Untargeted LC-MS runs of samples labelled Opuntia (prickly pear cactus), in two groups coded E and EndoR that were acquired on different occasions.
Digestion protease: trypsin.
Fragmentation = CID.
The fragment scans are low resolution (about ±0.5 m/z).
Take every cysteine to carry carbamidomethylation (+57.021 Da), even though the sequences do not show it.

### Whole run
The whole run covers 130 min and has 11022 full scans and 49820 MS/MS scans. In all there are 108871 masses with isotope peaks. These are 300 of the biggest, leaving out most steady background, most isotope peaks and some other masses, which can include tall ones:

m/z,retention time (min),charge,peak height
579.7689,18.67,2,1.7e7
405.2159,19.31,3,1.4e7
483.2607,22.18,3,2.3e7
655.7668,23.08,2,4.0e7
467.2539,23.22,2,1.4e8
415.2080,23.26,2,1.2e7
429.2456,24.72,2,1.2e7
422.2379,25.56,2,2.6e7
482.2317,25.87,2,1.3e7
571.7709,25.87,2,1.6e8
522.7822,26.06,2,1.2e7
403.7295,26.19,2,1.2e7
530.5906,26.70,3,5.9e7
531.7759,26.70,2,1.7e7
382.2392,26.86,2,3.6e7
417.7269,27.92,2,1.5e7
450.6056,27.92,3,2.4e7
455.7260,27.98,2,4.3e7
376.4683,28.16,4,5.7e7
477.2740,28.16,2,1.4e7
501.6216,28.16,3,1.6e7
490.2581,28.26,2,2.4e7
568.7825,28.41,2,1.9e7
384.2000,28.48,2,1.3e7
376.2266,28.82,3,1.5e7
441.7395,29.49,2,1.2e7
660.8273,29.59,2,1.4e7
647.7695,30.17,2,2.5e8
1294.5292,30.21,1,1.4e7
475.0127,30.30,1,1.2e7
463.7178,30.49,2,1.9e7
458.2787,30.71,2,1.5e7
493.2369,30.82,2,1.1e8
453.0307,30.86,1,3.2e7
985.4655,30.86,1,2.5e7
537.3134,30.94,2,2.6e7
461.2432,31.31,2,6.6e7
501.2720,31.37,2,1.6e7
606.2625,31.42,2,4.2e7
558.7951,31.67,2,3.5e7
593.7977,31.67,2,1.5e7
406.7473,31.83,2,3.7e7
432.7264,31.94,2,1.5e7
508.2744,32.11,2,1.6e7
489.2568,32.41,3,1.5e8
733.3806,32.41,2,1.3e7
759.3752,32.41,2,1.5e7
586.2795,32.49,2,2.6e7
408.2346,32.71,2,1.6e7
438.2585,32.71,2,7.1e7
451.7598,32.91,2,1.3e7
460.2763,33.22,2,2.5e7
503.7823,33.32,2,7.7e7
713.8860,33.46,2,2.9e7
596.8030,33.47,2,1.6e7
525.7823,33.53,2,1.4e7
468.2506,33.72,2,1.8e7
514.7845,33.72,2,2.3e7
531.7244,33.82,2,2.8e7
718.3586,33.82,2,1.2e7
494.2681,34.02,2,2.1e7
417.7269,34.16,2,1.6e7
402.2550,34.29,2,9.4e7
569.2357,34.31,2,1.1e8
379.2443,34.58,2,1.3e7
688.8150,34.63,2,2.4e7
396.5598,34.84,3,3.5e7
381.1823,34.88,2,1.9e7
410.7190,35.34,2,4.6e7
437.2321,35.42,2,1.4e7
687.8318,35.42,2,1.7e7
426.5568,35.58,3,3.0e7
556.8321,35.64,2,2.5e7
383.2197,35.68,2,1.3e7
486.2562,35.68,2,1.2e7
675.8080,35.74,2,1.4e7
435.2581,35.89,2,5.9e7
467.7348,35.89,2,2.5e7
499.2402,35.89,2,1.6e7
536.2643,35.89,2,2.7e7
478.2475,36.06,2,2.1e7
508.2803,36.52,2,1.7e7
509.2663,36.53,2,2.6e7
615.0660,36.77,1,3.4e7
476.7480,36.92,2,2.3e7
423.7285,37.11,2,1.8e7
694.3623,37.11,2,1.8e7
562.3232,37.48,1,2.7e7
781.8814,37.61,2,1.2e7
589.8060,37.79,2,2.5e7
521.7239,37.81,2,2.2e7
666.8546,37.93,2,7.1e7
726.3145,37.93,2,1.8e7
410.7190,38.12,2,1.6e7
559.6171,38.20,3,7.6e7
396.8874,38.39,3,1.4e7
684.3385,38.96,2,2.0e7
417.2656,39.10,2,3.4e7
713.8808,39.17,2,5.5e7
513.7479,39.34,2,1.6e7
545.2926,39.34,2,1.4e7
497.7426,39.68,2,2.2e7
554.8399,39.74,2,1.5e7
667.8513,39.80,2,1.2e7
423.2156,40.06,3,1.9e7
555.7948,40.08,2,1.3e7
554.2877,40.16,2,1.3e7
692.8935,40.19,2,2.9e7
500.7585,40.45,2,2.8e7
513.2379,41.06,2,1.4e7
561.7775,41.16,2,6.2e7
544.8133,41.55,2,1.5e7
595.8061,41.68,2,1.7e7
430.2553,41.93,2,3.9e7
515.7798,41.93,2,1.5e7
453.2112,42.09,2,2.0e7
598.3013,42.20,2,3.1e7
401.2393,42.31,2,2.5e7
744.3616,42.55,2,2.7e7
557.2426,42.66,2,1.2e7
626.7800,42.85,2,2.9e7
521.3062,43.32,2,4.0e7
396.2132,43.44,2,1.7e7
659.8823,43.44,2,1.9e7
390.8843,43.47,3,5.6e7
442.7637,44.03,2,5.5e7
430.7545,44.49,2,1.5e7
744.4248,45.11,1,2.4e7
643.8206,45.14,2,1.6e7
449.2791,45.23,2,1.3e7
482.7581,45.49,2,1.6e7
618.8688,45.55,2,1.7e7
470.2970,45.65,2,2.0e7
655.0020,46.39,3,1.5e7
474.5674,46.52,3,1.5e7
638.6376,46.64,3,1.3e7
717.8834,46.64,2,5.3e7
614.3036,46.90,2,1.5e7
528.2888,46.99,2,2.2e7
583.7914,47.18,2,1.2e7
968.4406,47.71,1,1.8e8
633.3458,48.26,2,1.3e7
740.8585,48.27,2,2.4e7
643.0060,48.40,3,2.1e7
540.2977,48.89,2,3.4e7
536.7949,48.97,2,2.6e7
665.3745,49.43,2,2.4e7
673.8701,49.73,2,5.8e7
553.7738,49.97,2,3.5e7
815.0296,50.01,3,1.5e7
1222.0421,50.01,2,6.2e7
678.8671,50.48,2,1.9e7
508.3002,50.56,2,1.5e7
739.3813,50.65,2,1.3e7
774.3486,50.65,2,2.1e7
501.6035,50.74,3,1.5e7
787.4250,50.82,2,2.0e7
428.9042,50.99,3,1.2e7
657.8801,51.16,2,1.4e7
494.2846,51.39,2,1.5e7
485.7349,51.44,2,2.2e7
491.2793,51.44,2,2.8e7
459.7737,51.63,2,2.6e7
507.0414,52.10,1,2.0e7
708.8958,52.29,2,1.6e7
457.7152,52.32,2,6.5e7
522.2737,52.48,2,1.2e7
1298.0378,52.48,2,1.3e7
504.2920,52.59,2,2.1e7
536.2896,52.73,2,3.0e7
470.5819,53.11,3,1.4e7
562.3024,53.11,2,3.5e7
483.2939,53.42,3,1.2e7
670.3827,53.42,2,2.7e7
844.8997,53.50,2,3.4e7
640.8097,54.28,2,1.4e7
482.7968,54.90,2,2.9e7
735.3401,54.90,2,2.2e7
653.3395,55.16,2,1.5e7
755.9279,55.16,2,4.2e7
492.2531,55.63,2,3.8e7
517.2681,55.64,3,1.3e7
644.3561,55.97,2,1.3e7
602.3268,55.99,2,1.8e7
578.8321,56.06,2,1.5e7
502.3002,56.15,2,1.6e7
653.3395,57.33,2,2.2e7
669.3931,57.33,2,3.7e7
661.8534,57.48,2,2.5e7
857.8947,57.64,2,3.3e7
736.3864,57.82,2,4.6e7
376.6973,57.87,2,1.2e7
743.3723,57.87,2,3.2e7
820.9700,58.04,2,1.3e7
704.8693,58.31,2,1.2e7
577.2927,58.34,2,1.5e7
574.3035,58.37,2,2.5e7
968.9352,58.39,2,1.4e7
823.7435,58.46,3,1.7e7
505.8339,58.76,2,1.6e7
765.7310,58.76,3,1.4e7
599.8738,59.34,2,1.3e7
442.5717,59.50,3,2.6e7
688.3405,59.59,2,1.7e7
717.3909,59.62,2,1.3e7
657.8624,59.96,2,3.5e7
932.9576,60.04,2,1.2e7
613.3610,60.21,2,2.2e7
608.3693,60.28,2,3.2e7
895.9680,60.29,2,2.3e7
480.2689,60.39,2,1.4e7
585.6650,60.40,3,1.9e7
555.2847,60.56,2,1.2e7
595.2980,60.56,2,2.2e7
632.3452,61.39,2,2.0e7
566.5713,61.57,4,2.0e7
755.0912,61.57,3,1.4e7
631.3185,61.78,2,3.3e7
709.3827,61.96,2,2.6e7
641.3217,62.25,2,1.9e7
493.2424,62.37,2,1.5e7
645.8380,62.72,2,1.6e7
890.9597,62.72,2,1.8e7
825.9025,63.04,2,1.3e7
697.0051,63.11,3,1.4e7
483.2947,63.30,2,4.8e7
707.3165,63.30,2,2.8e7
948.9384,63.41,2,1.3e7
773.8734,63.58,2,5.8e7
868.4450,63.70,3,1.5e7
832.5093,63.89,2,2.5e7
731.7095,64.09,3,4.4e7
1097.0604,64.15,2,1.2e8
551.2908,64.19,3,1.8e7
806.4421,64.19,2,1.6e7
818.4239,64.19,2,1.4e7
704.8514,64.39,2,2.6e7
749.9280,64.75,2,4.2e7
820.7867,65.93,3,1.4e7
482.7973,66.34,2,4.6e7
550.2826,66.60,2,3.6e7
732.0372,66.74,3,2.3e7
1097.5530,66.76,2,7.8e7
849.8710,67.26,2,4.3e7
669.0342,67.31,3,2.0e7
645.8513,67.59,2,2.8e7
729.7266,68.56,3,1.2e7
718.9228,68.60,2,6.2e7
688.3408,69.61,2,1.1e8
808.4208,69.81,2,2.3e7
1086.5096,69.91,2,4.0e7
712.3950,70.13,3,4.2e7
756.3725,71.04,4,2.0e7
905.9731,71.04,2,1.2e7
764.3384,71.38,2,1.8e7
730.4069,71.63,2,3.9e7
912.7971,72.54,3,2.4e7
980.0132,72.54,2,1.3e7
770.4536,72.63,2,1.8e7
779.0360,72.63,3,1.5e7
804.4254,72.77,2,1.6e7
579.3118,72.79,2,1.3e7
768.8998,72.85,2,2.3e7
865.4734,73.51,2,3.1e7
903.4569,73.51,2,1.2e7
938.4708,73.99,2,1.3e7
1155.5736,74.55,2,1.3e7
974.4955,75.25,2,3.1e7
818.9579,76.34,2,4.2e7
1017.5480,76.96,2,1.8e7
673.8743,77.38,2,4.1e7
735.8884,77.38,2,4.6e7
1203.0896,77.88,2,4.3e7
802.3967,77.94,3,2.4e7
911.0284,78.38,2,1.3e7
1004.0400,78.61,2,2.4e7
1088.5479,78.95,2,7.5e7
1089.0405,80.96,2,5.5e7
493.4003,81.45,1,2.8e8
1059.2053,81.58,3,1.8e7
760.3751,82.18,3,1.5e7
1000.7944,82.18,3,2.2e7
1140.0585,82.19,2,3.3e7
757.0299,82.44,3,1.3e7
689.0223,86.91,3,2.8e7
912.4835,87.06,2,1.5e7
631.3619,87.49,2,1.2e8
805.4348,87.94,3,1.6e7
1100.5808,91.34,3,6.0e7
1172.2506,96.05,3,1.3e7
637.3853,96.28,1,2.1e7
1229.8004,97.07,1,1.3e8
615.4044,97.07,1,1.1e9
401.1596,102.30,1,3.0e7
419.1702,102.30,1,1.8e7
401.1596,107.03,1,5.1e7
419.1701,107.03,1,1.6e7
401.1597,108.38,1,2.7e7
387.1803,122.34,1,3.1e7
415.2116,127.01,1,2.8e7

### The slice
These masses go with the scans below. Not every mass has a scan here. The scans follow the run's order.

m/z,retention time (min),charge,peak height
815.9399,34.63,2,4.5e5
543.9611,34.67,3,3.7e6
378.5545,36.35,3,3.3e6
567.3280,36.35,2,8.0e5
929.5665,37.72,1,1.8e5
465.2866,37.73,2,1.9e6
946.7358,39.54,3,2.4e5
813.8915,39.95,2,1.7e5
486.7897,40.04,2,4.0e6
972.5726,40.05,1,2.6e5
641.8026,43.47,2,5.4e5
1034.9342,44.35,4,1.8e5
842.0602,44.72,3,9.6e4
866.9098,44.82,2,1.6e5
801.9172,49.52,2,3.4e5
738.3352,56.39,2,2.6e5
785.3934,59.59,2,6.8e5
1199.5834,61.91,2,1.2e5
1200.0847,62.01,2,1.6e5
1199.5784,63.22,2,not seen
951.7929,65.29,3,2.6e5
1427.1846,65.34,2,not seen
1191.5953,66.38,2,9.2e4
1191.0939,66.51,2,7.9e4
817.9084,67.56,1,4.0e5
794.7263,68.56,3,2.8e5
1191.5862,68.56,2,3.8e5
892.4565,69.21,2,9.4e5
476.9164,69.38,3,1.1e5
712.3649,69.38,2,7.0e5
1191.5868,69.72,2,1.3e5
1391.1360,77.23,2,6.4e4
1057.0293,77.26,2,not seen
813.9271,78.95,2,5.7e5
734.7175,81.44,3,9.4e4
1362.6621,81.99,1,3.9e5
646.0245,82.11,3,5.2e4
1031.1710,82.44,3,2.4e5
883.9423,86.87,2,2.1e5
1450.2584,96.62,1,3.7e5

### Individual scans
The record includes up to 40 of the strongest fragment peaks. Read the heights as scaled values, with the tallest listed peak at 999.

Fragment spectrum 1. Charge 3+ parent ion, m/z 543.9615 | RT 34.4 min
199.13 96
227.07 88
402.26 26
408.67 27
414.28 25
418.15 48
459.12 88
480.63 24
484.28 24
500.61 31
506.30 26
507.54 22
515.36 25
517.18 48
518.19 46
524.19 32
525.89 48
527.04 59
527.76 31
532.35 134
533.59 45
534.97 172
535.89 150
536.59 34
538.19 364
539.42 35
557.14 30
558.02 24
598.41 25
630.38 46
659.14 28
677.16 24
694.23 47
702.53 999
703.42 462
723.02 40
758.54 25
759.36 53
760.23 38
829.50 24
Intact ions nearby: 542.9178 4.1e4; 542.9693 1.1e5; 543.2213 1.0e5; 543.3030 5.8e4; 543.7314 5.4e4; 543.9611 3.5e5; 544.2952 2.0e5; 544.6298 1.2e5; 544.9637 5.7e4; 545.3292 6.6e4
Assignments:
702.53	y13^2
538.19	prec-H2O^3
199.13	a2
227.07	b2
418.15	y4
517.18	y5
Matches:
#1 LLSEKGELNEVAAEK: fair, 65%

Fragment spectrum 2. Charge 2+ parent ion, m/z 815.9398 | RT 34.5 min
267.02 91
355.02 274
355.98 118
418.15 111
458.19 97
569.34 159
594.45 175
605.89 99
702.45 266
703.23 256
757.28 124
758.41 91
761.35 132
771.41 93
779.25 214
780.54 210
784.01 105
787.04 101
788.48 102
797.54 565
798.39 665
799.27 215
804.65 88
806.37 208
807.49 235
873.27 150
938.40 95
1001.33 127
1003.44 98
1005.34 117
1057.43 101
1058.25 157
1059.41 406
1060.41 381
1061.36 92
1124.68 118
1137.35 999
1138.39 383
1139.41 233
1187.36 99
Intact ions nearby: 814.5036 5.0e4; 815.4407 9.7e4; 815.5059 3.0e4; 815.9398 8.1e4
Assignments:
1059.41	y10
702.45	y13^2
806.37	prec-H2O^2
594.45	y11^2
873.27	y8
757.28	b7
418.15	y4
1187.36	y11
Matches:
#1 LLSEKGELNEVAAEK isolated at M+1: good, 85%

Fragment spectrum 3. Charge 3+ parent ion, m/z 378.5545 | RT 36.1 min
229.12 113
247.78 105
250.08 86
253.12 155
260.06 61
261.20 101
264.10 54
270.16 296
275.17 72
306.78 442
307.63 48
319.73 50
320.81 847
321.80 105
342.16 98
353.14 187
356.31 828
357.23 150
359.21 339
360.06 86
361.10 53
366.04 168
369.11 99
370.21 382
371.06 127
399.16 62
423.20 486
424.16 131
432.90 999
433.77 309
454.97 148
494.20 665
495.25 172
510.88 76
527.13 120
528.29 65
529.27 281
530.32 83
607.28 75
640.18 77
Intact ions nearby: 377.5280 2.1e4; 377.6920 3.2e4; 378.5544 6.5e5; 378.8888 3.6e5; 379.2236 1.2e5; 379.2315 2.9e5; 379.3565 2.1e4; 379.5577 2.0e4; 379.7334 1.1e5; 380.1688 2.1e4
Assignments:
432.90	y7^2
320.81	b5^2
356.31	b6^2
494.20	y4 or b8^2
423.20	y3
270.16	b2
253.12	b2-NH3
424.16	y3 13C
527.13	b4
247.78	y4^2
640.18	b5
510.88	y8^2
607.28	y5
260.06	y2
264.10	b4^2
Matches:
#1 LRPCLAYLK: firm, 99%

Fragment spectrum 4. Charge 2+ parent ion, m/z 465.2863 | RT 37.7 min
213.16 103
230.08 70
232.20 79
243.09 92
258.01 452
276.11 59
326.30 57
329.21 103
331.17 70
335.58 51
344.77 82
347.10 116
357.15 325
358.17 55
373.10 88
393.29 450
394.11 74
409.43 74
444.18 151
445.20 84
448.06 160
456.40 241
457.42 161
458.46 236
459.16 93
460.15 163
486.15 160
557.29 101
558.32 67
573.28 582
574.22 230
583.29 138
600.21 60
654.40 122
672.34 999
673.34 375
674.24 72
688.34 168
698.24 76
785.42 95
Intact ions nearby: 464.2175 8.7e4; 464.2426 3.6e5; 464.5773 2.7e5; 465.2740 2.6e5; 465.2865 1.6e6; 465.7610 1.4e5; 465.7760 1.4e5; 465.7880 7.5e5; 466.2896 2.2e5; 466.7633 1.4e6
Assignments:
672.34	y6
573.28	y5
258.01	b3
393.29	y7^2
673.34	y6 13C
357.15	b4
456.40	prec-H2O^2
574.22	y5 13C
460.15	y4
583.29	b6
654.40	b7
347.10	y3
785.42	y7
230.08	a3
276.11	y2
358.17	b4 13C
Matches:
#1 SGIVIIAEK: firm, 99%

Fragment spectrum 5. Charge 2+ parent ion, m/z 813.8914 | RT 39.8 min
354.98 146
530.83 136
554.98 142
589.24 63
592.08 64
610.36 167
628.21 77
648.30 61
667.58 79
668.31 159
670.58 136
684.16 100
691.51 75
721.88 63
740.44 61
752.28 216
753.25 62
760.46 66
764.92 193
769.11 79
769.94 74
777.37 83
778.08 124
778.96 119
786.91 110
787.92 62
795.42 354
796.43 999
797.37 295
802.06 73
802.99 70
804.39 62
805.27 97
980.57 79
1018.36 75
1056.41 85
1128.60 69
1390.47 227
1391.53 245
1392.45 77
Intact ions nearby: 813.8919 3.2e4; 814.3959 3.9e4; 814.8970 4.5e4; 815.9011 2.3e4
Assignments:
1391.53	b12-H2O
1390.47	y12
667.58	y11^2
1392.45	b12-H2O 13C
1018.36	y9
589.24	y5
Matches:
#1 VHGWETDNVEEIAK: firm, 99%

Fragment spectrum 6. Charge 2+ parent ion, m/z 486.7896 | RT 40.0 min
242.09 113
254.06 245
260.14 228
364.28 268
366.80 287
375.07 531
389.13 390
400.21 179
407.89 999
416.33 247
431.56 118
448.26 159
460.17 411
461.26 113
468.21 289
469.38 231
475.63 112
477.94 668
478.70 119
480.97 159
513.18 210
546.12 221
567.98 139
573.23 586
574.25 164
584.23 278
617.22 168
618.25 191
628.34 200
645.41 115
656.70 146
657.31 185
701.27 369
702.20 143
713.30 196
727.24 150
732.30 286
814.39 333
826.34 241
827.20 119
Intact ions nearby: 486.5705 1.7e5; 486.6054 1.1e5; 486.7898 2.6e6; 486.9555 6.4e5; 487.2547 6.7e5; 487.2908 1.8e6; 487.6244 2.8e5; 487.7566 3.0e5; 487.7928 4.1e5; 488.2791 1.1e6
Assignments:
407.89	y7^2
477.94	prec-H2O^2
573.23	y5
460.17	y4
389.13	y3
701.27	y6
814.39	y7
584.23	b6
254.06	b3-H2O
826.34	b8
260.14	y2
513.18	b5
713.30	b7
400.21	b4
574.25	y5 13C
702.20	y6 13C
827.20	b8 13C
461.26	y4 13C
242.09	y2-H2O
Matches:
#1 ASLQLAEIK: firm, 99%

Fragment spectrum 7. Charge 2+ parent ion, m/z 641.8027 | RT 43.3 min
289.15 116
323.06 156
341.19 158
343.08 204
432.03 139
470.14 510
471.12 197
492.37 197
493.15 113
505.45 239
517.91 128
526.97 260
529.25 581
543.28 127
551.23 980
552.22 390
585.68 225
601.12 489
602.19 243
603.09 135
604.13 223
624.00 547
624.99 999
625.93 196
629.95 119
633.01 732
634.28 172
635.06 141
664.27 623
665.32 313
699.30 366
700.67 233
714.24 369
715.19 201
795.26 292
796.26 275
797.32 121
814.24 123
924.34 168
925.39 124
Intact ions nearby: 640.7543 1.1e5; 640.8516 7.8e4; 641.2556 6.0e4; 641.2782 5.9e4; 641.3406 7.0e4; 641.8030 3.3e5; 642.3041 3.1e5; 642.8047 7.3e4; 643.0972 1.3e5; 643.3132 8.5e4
Assignments:
551.23	y5
633.01	prec-H2O^2
664.27	y6
470.14	b4-H2O
601.12	b5-H2O
552.22	y5 13C
714.24	b6-H2O
665.32	y6 13C
795.26	y7
526.97	y9^2
602.19	b5-H2O 13C
924.34	y8
341.19	b3-H2O
925.39	y8 13C
289.15	y3
Matches:
#1 ETQEMIDFAAK: fair, 75%
#2 ETQEMLDFAAK: speculative, 20%
These differ only by I and L, which have the same mass.

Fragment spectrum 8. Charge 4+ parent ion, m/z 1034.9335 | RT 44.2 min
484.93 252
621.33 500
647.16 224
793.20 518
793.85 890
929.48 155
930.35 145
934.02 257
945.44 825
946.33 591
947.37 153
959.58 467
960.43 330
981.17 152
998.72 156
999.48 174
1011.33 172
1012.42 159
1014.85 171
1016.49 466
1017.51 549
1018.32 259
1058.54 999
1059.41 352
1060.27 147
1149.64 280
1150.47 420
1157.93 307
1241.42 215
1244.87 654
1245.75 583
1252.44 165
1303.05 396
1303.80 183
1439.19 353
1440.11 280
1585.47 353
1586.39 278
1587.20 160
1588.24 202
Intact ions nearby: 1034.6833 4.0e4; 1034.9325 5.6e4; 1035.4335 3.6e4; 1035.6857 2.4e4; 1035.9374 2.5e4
Assignments:
945.44	y10
1244.87	y24^2 or y35^3
946.33	y10 13C
621.33	y13^2
1016.49	y11
1149.64	b11 or y32^3
647.16	y7
1241.42	y13
999.48	y11-NH3
1011.33	y20^2
929.48	y26^3
Matches:
#1 QTSSPGMPSYLISCHNCGHCSDLSGCPQAPSNPGGDSSK isolated at M+2: tentative, 55%

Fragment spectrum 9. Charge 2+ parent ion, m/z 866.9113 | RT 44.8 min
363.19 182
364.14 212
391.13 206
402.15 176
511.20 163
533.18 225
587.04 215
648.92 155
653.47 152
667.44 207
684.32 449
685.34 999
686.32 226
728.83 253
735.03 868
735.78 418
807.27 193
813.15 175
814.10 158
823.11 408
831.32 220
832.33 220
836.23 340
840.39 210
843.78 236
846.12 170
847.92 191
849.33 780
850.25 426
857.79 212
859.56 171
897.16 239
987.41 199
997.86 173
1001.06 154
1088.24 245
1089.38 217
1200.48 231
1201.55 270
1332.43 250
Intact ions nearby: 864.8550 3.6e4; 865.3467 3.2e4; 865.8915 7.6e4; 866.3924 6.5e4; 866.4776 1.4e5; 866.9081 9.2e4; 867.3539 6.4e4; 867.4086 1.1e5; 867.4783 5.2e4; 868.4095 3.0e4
Assignments: no assignments
Matches: no reliable match

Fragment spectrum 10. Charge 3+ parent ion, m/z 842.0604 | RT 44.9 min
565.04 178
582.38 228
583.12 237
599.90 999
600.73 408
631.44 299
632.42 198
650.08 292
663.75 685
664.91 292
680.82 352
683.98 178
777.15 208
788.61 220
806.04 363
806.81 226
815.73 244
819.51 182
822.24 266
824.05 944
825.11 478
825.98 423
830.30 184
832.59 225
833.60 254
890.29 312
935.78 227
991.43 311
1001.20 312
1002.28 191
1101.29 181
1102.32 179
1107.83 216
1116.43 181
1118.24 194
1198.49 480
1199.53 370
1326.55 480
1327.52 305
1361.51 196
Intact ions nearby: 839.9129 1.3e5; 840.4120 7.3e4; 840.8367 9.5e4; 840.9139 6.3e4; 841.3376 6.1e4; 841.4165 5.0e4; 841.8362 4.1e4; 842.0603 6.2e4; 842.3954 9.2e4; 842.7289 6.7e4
Assignments:
599.90	y10^2
663.75	b13^2
1326.55	b13
1198.49	y10
1199.53	y10 13C
991.43	b10
1327.52	b13 13C
833.60	b8
582.38	b12^2
1107.83	y20^2
1361.51	y11
1116.43	b21-H2O^2
1101.29	y9
Matches:
#1 PLVISHEGASGDYPSCTDISYQK: good, 90%

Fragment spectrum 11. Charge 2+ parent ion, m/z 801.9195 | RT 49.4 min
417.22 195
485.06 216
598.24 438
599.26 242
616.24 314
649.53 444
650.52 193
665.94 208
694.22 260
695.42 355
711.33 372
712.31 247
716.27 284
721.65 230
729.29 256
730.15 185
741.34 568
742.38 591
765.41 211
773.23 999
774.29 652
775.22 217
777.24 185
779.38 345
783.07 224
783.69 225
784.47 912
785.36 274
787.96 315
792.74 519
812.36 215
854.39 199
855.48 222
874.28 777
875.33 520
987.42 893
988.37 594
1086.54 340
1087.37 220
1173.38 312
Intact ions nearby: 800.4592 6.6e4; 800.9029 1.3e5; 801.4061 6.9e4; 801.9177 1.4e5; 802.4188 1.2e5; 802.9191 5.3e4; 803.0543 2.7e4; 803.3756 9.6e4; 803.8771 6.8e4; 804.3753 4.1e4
Assignments:
773.23	y7
987.42	y9
874.28	y8
774.29	y7 13C
988.37	y9 13C
875.33	y8 13C
792.74	prec-H2O^2
598.24	b6-H2O
711.33	b7-H2O
1086.54	y10
616.24	b6
1173.38	y11
716.27	y6
729.29	b7
1087.37	y10 13C
812.36	b8-H2O
417.22	y3
Matches:
#1 MGQLSVLTGNQGEIR: firm, 99%

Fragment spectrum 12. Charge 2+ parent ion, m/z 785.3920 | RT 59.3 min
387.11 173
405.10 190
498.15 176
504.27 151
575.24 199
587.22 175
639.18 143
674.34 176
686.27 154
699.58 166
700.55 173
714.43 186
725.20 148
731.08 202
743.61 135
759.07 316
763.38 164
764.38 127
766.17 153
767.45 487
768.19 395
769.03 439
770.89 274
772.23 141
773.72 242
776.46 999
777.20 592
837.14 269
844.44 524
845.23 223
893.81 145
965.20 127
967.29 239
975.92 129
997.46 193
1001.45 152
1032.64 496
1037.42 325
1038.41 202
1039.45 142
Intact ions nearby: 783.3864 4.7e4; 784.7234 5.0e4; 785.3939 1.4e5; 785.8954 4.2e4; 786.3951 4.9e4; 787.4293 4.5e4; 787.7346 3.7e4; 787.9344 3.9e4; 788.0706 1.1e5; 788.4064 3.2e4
Assignments:
776.46	prec-H2O^2
777.20	prec-NH3^2
1037.42	y9
1038.41	y9 13C
575.24	y5
405.10	y3
674.34	y6
587.22	b6-NH3
387.11	y3-H2O
504.27	y4
Matches:
#1 QFGSLAEYVAVEEK: good, 90%

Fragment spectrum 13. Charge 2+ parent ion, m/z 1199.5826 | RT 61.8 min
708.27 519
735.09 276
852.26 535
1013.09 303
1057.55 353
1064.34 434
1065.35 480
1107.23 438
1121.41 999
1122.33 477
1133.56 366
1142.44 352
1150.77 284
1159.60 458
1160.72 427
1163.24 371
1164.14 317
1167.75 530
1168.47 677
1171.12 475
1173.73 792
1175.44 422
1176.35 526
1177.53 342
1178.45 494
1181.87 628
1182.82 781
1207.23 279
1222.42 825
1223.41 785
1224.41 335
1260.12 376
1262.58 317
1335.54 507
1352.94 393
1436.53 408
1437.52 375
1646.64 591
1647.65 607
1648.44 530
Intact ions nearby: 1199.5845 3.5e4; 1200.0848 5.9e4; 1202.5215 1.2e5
Assignments:
1121.41	y11
1222.42	y12
1223.41	y12 13C
1647.65	y16 13C
1646.64	y16
852.26	y8
1176.35	b11
708.27	y6
1335.54	y13
1122.33	y11 13C
1064.34	y10
1436.53	y14
1437.52	y14 13C
1177.53	b11 13C
735.09	b7-NH3
Matches:
#1 ANGM[+15.9949]FQSPLTLTGPN[+0.9840]GSPYTVTK: good, 85%

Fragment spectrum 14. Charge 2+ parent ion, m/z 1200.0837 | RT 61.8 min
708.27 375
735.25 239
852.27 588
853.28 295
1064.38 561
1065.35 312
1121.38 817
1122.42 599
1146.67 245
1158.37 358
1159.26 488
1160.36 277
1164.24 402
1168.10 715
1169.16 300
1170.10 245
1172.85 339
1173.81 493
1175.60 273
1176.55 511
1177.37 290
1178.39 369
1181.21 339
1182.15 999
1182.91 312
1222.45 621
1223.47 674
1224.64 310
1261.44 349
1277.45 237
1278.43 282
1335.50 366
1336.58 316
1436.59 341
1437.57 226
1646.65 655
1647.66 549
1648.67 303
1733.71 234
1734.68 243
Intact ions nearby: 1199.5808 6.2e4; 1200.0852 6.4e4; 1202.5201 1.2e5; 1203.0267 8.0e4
Assignments:
1121.38	y11
1646.65	y16
1222.45	y12
1122.42	y11 13C
852.27	y8
1064.38	y10
1647.66	y16 13C
1176.55	b11
1164.24	y22^2
708.27	y6
1335.50	y13
1436.59	y14
1336.58	y13 13C
1065.35	y10 13C
853.28	y8 13C
1177.37	b11 13C
1734.68	y17 13C
735.25	b7-NH3
1277.45	b12
1733.71	y17
1437.57	y14 13C
Matches:
#1 ANGM[+15.9949]FQSPLTLTGPN[+0.9840]GSPYTVTK isolated at M+1: speculative, 30%

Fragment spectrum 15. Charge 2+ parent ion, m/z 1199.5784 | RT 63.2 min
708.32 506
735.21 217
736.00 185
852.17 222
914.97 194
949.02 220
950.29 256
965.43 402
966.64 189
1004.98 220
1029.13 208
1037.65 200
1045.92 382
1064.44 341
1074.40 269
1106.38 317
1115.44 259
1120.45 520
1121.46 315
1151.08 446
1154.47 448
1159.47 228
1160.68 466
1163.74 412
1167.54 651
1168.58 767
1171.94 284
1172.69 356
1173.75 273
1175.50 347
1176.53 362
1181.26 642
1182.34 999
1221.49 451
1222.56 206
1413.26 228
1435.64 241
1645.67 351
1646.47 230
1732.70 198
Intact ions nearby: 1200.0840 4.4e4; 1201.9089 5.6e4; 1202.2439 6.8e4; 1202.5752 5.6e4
Assignments:
1120.45	y11
708.32	y6
1221.49	y12
1645.67	y16
1064.44	b10
1106.38	y21^2
1121.46	y11 13C
1435.64	y14
1646.47	y16 13C
1159.47	b11-H2O
852.17	y8
1004.98	y19^2
735.21	b7-H2O
1222.56	y12 13C
1732.70	y17
Matches:
#1 AN[+0.9840]GM[+15.9949]FQSPLTLTGPNGSPYTVTK: good, 85%
#2 ANGM[+15.9949]FQ[+0.9840]SPLTLTGPNGSPYTVTK: speculative, 5%
Too few site-determining ions to place the modification firmly.

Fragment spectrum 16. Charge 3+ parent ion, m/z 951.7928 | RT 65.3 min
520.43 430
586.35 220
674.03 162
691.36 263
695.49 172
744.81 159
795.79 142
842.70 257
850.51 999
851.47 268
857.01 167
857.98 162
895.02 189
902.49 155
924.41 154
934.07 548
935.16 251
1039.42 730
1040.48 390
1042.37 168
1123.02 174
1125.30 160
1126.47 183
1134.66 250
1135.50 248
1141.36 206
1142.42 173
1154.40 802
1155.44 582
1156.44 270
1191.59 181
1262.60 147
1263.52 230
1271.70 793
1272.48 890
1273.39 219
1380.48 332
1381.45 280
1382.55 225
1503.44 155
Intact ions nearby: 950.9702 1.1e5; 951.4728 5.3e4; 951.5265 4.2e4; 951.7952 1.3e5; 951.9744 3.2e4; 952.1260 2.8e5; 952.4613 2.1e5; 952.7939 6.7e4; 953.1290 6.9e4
Assignments:
850.51	b17^2
1154.40	y10
1271.70	y24^2
1039.42	y9
1155.44	y10 13C
520.43	y9^2
1040.48	y9 13C
691.36	y12^2
1134.66	b22^2
586.35	y5
1141.36	b12
1142.42	b12 13C
1042.37	b11
857.01	y15^2
1125.30	b22-H2O^2
924.41	y8-H2O
1262.60	y24-H2O^2
Matches:
#1 VLVPGSESGESVSDENLDPDQILNDPK: good, 90%

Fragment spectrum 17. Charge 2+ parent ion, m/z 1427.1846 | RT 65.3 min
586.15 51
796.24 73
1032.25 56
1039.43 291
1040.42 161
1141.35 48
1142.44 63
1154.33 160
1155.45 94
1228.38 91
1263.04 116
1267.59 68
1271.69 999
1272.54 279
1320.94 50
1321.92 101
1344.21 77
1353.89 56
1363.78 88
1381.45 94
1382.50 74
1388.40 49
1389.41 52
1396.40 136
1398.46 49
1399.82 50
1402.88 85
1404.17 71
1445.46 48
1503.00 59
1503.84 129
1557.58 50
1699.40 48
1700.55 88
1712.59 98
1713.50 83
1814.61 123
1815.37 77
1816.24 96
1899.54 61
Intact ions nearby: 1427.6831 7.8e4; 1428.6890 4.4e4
The same neutral mass as scan 16, in a different charge state and at about the same time. The peaks in common include that scan's b12, y5, y9, y10 and y24^2.
Assignments:
1271.69	y24^2
1039.43	y9
1040.42	y9 13C
1154.33	y10
1814.61	b18
1712.59	y15
1381.45	y12
1155.45	y10 13C
1228.38	b13
1713.50	y15 13C
1382.50	y12 13C
1267.59	y11
586.15	y5
1320.94	y25^2
1141.35	b12
Matches:
#1 VLVPGSESGESVSDENLDPDQILNDPK: good, 90%

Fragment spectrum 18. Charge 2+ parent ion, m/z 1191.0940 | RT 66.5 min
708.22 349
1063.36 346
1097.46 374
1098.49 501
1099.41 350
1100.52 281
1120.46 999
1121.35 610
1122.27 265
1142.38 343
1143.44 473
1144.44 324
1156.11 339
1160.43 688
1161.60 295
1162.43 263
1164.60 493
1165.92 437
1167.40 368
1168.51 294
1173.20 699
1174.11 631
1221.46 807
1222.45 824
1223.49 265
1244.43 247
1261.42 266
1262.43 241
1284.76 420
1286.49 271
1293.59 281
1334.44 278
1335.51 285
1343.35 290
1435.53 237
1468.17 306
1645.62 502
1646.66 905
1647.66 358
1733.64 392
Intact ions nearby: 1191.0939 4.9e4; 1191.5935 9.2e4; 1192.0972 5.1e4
Relative to scan 15, this peptide measures about 16.97 Da lighter. Recurring here: scan 15's y6, y11, y12, y14 and y16.
Assignments:
1120.46	y11
1221.46	y12
1160.43	b11
1121.35	y11 13C
1645.62	y16
1098.49	y21^2
1143.44	b11-NH3
708.22	y6
1063.36	y10
1144.44	b11-NH3 13C
1161.60	b11 13C
1335.51	y13 13C
1334.44	y13
1261.42	b12
1244.43	b12-NH3
1262.43	b12 13C
1435.53	y14
Matches:
#1 ANGMFQSPLTLTGPNGSPYTVTK: good, 90%

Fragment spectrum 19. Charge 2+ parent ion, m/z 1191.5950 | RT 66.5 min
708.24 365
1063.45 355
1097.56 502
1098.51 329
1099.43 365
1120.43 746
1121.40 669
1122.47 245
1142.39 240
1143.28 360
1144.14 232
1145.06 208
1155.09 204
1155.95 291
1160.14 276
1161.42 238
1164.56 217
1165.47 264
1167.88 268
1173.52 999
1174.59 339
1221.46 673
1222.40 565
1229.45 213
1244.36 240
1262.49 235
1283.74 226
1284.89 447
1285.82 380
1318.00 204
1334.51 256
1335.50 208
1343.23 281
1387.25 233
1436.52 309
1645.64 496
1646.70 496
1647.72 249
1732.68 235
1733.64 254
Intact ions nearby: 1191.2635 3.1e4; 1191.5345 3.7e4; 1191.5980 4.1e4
Assignments:
1120.43	y11
1221.46	y12
1121.40	y11 13C
1222.40	y12 13C
1646.70	y16 13C
1645.64	y16
708.24	y6
1063.45	y10
1155.95	y22^2
1334.51	y13
1733.64	y17 13C
1161.42	b11
1262.49	b12
1732.68	y17
1335.50	y13 13C
Matches:
#1 AN[+0.9840]GMFQSPLTLTGPNGSPYTVTK: tentative, 45%
#2 ANGMFQSPLTLTGPNGSPYTVTK isolated at M+1: tentative, 45%
The extra dalton could be deamidation or an isotope peak.

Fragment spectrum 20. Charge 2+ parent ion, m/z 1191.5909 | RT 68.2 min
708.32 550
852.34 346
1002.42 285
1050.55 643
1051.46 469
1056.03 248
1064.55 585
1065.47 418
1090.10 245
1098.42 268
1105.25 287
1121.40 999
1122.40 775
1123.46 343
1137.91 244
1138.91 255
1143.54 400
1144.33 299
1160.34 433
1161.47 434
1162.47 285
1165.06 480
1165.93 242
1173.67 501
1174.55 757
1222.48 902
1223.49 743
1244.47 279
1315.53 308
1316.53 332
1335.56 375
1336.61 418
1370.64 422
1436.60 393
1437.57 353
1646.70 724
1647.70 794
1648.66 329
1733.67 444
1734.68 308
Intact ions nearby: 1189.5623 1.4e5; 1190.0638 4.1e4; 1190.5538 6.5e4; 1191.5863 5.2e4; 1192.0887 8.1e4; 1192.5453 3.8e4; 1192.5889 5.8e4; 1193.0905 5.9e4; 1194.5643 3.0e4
Compared with scan 13, this peptide measures about 15.98 Da lighter. Shared peaks include scan 13's y6, y8, y10, y11, y12, y13, y14 and y16. Moved by the same mass: that scan's b11 to 1160.34.
Assignments:
1121.40	y11
1222.48	y12
1647.70	y16 13C
1122.40	y11 13C
1223.49	y12 13C
1646.70	y16
1064.55	y10
708.32	y6
1733.67	y17
1160.34	b11
1065.47	y10 13C
1436.60	y14
1335.56	y13
1437.57	y14 13C
852.34	y8
1734.68	y17 13C
1244.47	b12-NH3
1090.10	y21-H2O^2
Matches:
#1 ANGMFQSPLTLTGPN[+0.9840]GSPYTVTK: good, 85%

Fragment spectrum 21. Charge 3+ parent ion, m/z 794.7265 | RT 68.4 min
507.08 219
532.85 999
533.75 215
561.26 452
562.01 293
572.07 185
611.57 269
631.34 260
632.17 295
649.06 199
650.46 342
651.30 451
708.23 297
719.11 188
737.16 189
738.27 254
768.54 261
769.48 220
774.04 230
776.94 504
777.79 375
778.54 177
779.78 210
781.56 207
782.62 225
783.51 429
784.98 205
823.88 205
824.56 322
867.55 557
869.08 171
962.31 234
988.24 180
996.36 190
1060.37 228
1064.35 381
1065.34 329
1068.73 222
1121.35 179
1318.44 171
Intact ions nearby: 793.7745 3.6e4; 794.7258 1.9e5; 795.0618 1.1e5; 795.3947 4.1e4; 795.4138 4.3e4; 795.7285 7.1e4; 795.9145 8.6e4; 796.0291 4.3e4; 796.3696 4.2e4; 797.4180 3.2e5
Assignments:
532.85	y10^2
867.55	y17^2
561.26	y11^2
1064.35	y10
708.23	y6 or b14^2
632.17	b6-NH3
611.57	y12^2
631.34	b12^2
823.88	y16^2
649.06	b6
719.11	b7-NH3 or y14^2
1121.35	y11
1318.44	b13
Matches:
#1 ANGMFQSPLTLTGPN[+0.9840]GSPYTVTK: fair, 80%

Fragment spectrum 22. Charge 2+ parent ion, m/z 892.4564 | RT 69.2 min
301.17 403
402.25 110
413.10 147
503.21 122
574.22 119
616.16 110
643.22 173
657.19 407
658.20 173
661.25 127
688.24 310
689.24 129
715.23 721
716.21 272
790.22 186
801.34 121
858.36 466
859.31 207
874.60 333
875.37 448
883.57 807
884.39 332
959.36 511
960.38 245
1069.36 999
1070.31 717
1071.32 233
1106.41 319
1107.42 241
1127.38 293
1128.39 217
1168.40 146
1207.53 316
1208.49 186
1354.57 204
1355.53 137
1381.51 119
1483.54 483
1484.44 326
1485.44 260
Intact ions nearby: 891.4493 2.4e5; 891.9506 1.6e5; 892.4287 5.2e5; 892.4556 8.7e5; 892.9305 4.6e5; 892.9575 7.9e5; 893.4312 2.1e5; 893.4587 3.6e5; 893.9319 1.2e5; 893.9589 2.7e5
Assignments:
883.57	prec-H2O^2
959.36	y9
858.36	y8
1106.41	y10
1207.53	y11
688.24	y6
960.38	y9 13C
1107.42	y10 13C
859.31	y8 13C
1354.57	y12
1208.49	y11 13C
413.10	b4-NH3
1355.53	y12 13C
689.24	y6 13C
661.25	b6-NH3
503.21	y4
801.34	y7
574.22	y5
402.25	a4
Matches:
#1 QIGMFTFTGLNAEQVK: firm, 99%

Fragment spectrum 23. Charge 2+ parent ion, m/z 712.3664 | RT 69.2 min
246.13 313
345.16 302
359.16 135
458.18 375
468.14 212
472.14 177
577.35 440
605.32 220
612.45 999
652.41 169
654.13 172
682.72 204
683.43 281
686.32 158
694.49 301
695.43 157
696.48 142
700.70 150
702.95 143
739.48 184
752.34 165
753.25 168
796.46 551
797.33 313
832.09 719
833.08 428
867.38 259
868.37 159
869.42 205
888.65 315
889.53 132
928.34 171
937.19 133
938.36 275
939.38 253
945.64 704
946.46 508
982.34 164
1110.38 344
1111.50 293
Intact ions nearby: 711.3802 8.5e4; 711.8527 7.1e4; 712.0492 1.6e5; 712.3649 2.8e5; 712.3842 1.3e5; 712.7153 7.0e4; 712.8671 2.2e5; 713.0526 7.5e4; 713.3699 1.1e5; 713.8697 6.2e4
Assignments:
612.45	y11^2
458.18	y4
1110.38	y10
246.13	y2
345.16	y3
1111.50	y10 13C
938.36	y8
867.38	y7
605.32	y5
468.14	b5-H2O
654.13	b7-H2O
752.34	y6
868.37	y7 13C
Matches:
#1 EAIGDADFFLVAR: firm, 99%

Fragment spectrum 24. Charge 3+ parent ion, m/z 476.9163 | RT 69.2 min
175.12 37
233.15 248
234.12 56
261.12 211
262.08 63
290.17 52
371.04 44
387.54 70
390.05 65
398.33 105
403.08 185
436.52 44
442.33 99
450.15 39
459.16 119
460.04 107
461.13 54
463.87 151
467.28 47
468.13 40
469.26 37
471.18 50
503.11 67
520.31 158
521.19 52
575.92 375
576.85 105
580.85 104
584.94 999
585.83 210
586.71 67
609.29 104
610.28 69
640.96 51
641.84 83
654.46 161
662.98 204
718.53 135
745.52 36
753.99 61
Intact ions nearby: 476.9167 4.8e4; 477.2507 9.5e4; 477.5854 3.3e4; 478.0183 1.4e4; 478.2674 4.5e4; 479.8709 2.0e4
Assignments:
584.94	y9^2
233.15	a2
261.12	b2
520.31	y8^2
463.87	y7^2
459.16	b7^2
398.33	y6^2
609.29	y5
641.84	b10^2 or y10^2
503.11	b4
390.05	b3
450.15	b7-H2O^2
Matches:
#1 FLELMWPHLDK: firm, 99%

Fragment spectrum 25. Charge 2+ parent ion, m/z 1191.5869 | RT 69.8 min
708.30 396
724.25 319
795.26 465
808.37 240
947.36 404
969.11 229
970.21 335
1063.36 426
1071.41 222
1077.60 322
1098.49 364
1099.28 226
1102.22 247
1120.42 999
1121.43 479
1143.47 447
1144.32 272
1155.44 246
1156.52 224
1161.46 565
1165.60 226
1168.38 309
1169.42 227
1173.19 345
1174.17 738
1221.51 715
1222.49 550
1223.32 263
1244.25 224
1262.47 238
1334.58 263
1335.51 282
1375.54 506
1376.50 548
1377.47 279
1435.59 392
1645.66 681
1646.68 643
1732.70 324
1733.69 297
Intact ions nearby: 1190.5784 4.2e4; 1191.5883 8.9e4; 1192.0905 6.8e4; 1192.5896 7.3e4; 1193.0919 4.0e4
Against scan 18, the neutral mass is about 0.99 Da heavier. The peaks in common include that scan's y6, y10, y11, y12, y13, y14, y16 and y21^2.
Assignments:
1120.42	y11
1221.51	y12
1645.66	y16
1646.68	y16 13C
1161.46	b11
1222.49	y12 13C
1121.43	y11 13C
795.26	y7
1063.36	y10
947.36	b9
708.30	y6
1435.59	y14
1098.49	y21^2
1732.70	y17
1733.69	y17 13C
1334.58	y13
1262.47	b12
Matches:
#1 AN[+0.9840]GMFQSPLTLTGPNGSPYTVTK: good, 85%

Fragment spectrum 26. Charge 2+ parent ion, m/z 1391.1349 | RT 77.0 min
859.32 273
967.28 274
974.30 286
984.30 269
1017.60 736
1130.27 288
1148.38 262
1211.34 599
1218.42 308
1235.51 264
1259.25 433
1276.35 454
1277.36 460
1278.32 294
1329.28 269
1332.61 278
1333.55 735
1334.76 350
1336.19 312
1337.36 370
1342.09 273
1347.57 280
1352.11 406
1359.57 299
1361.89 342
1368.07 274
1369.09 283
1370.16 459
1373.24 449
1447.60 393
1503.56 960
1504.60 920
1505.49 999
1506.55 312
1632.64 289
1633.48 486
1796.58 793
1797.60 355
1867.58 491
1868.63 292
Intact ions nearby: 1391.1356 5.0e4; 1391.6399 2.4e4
Assignments:
1505.49	y13 13C
1504.60	y13
1796.58	y15
1333.55	y23^2 or b12
1867.58	y16
1633.48	y14
1276.35	b11
1259.25	b11-NH3
1447.60	y12
1797.60	y15 13C
1868.63	y16 13C
1130.27	b10-NH3
1332.61	y11-H2O
967.28	b9-NH3
984.30	b9
1235.51	y10
Matches:
#1 NPETDDQLAYEGPDFLDLDEN[+0.9840]LQK isolated at M+1: tentative, 45%
#2 NPETDDQLAYEGPDFLDLDENLQK isolated at M+2: speculative, 30%
#3 NPETDDQLAYEGPDFLDLDENLQ[+0.9840]K isolated at M+1: speculative, 10%
The extra dalton could be deamidation or an isotope peak.

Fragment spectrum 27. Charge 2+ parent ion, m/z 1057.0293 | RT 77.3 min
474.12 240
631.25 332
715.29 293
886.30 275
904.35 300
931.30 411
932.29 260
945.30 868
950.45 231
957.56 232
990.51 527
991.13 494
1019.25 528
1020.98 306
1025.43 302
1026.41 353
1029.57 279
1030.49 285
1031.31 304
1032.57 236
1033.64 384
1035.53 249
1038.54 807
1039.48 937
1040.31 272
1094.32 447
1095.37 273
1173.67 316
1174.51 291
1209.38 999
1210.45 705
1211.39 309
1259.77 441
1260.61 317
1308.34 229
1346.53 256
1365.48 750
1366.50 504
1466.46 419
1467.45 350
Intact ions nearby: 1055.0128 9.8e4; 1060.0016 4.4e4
Assignments:
1209.38	y11
1365.48	y13
1210.45	y11 13C
1019.25	b10
1366.50	y13 13C
1094.32	y10
1466.46	y14
931.30	y9
1467.45	y14 13C
904.35	b9
715.29	y7
886.30	b9-H2O
1095.37	y10 13C
932.29	y9 13C
474.12	y4
1308.34	y12
Matches:
#1 LGFTDLTGVDYSEGAIDLAR: good, 90%

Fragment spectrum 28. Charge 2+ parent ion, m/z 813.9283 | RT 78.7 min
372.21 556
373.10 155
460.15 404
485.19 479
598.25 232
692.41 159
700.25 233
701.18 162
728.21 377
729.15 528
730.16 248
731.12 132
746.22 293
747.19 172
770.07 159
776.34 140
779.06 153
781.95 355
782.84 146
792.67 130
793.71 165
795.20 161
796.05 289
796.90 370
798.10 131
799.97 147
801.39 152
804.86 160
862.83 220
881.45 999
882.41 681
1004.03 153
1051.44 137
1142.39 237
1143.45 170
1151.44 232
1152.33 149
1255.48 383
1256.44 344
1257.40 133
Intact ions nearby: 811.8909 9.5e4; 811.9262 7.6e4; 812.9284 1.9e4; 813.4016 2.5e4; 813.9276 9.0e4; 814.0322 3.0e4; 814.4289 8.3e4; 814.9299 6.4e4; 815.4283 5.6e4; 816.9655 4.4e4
Assignments:
881.45	y7
882.41	y7 13C
372.21	y3
729.15	b7-NH3
485.19	y4
1255.48	b11
728.21	b7-H2O
1256.44	b11 13C
746.22	b7
730.16	b7-NH3 13C
1142.39	b10
598.25	y5
747.19	b7 13C
1143.45	b10 13C
804.86	prec-H2O^2
692.41	y12^2
373.10	y3 13C
776.34	y13-H2O^2
1051.44	y9
Matches:
#1 GWMNSGLPWILPQK: good, 90%

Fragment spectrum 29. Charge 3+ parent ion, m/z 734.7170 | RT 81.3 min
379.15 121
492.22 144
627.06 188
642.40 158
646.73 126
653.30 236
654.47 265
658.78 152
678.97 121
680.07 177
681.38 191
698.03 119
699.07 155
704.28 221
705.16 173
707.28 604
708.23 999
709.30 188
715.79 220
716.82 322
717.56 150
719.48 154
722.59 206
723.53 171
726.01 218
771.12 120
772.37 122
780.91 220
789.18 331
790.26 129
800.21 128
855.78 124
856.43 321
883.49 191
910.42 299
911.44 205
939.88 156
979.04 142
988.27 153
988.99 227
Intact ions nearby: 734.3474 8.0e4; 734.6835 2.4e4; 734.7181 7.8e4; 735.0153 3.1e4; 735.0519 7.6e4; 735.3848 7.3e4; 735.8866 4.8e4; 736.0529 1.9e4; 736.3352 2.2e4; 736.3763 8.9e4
Assignments:
707.28	y13^2
789.18	b7
704.28	y6
780.91	y14^2
939.88	y17^2
988.27	y18^2
658.78	y12^2
492.22	y4
790.26	b7 13C
855.78	b16^2
379.15	y3
Matches:
#1 LNPTSEFPPGLEDTLVLTMK: good, 90%

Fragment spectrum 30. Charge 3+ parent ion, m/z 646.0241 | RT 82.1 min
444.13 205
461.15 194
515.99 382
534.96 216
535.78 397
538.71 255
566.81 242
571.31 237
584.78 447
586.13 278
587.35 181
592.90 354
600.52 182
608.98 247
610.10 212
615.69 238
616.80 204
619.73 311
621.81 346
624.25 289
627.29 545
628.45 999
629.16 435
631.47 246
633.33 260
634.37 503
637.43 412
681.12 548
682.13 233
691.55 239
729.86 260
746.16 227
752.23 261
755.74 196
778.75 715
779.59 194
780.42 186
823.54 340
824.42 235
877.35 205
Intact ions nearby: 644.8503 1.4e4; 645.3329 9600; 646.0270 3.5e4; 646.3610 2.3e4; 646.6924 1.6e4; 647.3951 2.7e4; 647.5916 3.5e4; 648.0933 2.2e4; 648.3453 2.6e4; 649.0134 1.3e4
Assignments:
628.45	b14^2
681.12	y7
627.29	y14^2
592.90	b13^2
823.54	b18^2 or y9
624.25	y6
752.23	y8
571.31	b6
682.13	y7 13C
444.13	y5-NH3
461.15	y5
Matches:
#1 IASSVLLVAGAMAAGYGLGSK: good, 90%

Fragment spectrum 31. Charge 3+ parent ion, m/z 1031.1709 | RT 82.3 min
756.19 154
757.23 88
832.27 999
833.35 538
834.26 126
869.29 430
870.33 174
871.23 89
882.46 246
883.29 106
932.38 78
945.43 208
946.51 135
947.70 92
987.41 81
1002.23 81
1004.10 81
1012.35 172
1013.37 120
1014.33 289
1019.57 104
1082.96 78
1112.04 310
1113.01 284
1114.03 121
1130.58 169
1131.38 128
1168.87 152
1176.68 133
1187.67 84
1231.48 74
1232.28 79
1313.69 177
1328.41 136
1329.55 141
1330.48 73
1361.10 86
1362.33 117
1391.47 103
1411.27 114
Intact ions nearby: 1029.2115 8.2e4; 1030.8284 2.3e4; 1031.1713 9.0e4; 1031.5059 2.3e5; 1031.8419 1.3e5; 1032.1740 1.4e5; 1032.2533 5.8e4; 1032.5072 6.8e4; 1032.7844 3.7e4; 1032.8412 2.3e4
Assignments:
832.27	y7
833.35	y7 13C
869.29	b8
1112.04	y19^2
882.46	y15^2
945.43	y8
870.33	b8 13C
1130.58	b20^2
756.19	b7
1168.87	y20^2
1329.55	b12 13C
1328.41	b12
946.51	y8 13C
757.23	b7 13C
1361.10	b24^2 or y24^2
Matches:
#1 LEEGDLVICPAMPVAEYCVLPSNYVPR: good, 90%

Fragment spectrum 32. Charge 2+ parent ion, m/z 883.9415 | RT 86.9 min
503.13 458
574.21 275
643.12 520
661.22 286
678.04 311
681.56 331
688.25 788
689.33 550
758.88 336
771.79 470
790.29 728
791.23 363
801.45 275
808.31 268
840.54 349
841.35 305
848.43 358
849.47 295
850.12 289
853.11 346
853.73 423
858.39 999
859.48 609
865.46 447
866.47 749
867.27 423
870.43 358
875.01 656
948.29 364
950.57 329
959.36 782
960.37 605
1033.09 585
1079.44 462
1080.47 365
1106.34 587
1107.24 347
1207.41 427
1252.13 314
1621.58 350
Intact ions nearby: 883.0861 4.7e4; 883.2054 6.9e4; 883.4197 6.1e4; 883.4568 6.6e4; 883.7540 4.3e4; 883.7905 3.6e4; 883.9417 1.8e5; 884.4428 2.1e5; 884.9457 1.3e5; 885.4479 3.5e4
Relative to scan 22, this peptide measures about 17.03 Da lighter. Shared peaks include scan 22's y4, y5, y6, y7, y8, y9, y10 and y11.
Assignments:
858.39	y8
688.25	y6
959.36	y9
790.29	b7-H2O
875.01	prec-H2O^2
859.48	y8 13C
960.37	y9 13C
1106.34	y10
643.12	b6-H2O
771.79	y14^2
1079.44	b10
503.13	y4
1207.41	y11
1080.47	b10 13C
948.29	b9-H2O
791.23	b7-H2O 13C
1107.24	y10 13C
678.04	y12^2
661.22	b6
574.21	y5
801.45	y7
808.31	b7
Matches:
#1 [-17.0265]-QIGMFTFTGLNAEQVK: firm, 99%

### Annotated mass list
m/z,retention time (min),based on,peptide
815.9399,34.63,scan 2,LLSEKGELNEVAAEK isolated at M+1
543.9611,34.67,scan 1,LLSEKGELNEVAAEK (uncertain)
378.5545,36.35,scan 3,LRPCLAYLK
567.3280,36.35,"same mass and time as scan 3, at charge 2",LRPCLAYLK
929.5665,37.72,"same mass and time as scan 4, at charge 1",SGIVIIAEK
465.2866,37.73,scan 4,SGIVIIAEK
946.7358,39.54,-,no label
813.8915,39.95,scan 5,VHGWETDNVEEIAK
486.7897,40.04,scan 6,ASLQLAEIK
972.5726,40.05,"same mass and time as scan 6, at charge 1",ASLQLAEIK
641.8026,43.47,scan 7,ETQEMIDFAAK (I or L uncertain)
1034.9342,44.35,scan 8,QTSSPGMPSYLISCHNCGHCSDLSGCPQAPSNPGGDSSK isolated at M+2 (uncertain)
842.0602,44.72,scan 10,PLVISHEGASGDYPSCTDISYQK
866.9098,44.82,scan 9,no label
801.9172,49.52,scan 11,MGQLSVLTGNQGEIR
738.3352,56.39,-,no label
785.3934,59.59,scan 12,QFGSLAEYVAVEEK
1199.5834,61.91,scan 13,ANGM[+15.9949]FQSPLTLTGPN[+0.9840]GSPYTVTK
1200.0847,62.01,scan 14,ANGM[+15.9949]FQSPLTLTGPN[+0.9840]GSPYTVTK isolated at M+1 (only a guess)
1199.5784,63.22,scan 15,AN[+0.9840]GM[+15.9949]FQSPLTLTGPNGSPYTVTK (site uncertain)
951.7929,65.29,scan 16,VLVPGSESGESVSDENLDPDQILNDPK
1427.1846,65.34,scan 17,VLVPGSESGESVSDENLDPDQILNDPK
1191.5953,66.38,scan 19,AN[+0.9840]GMFQSPLTLTGPNGSPYTVTK (uncertain)
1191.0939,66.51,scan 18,ANGMFQSPLTLTGPNGSPYTVTK
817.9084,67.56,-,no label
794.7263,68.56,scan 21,ANGMFQSPLTLTGPN[+0.9840]GSPYTVTK (uncertain)
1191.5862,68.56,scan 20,ANGMFQSPLTLTGPN[+0.9840]GSPYTVTK
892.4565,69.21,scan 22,QIGMFTFTGLNAEQVK
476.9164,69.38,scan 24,FLELMWPHLDK
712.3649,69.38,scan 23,EAIGDADFFLVAR
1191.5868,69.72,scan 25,AN[+0.9840]GMFQSPLTLTGPNGSPYTVTK
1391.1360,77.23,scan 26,NPETDDQLAYEGPDFLDLDEN[+0.9840]LQK isolated at M+1 (uncertain)
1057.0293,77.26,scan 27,LGFTDLTGVDYSEGAIDLAR
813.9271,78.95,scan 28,GWMNSGLPWILPQK
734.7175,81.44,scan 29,LNPTSEFPPGLEDTLVLTMK
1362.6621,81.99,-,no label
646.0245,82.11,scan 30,IASSVLLVAGAMAAGYGLGSK
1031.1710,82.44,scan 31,LEEGDLVICPAMPVAEYCVLPSNYVPR
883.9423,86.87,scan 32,[-17.0265]-QIGMFTFTGLNAEQVK
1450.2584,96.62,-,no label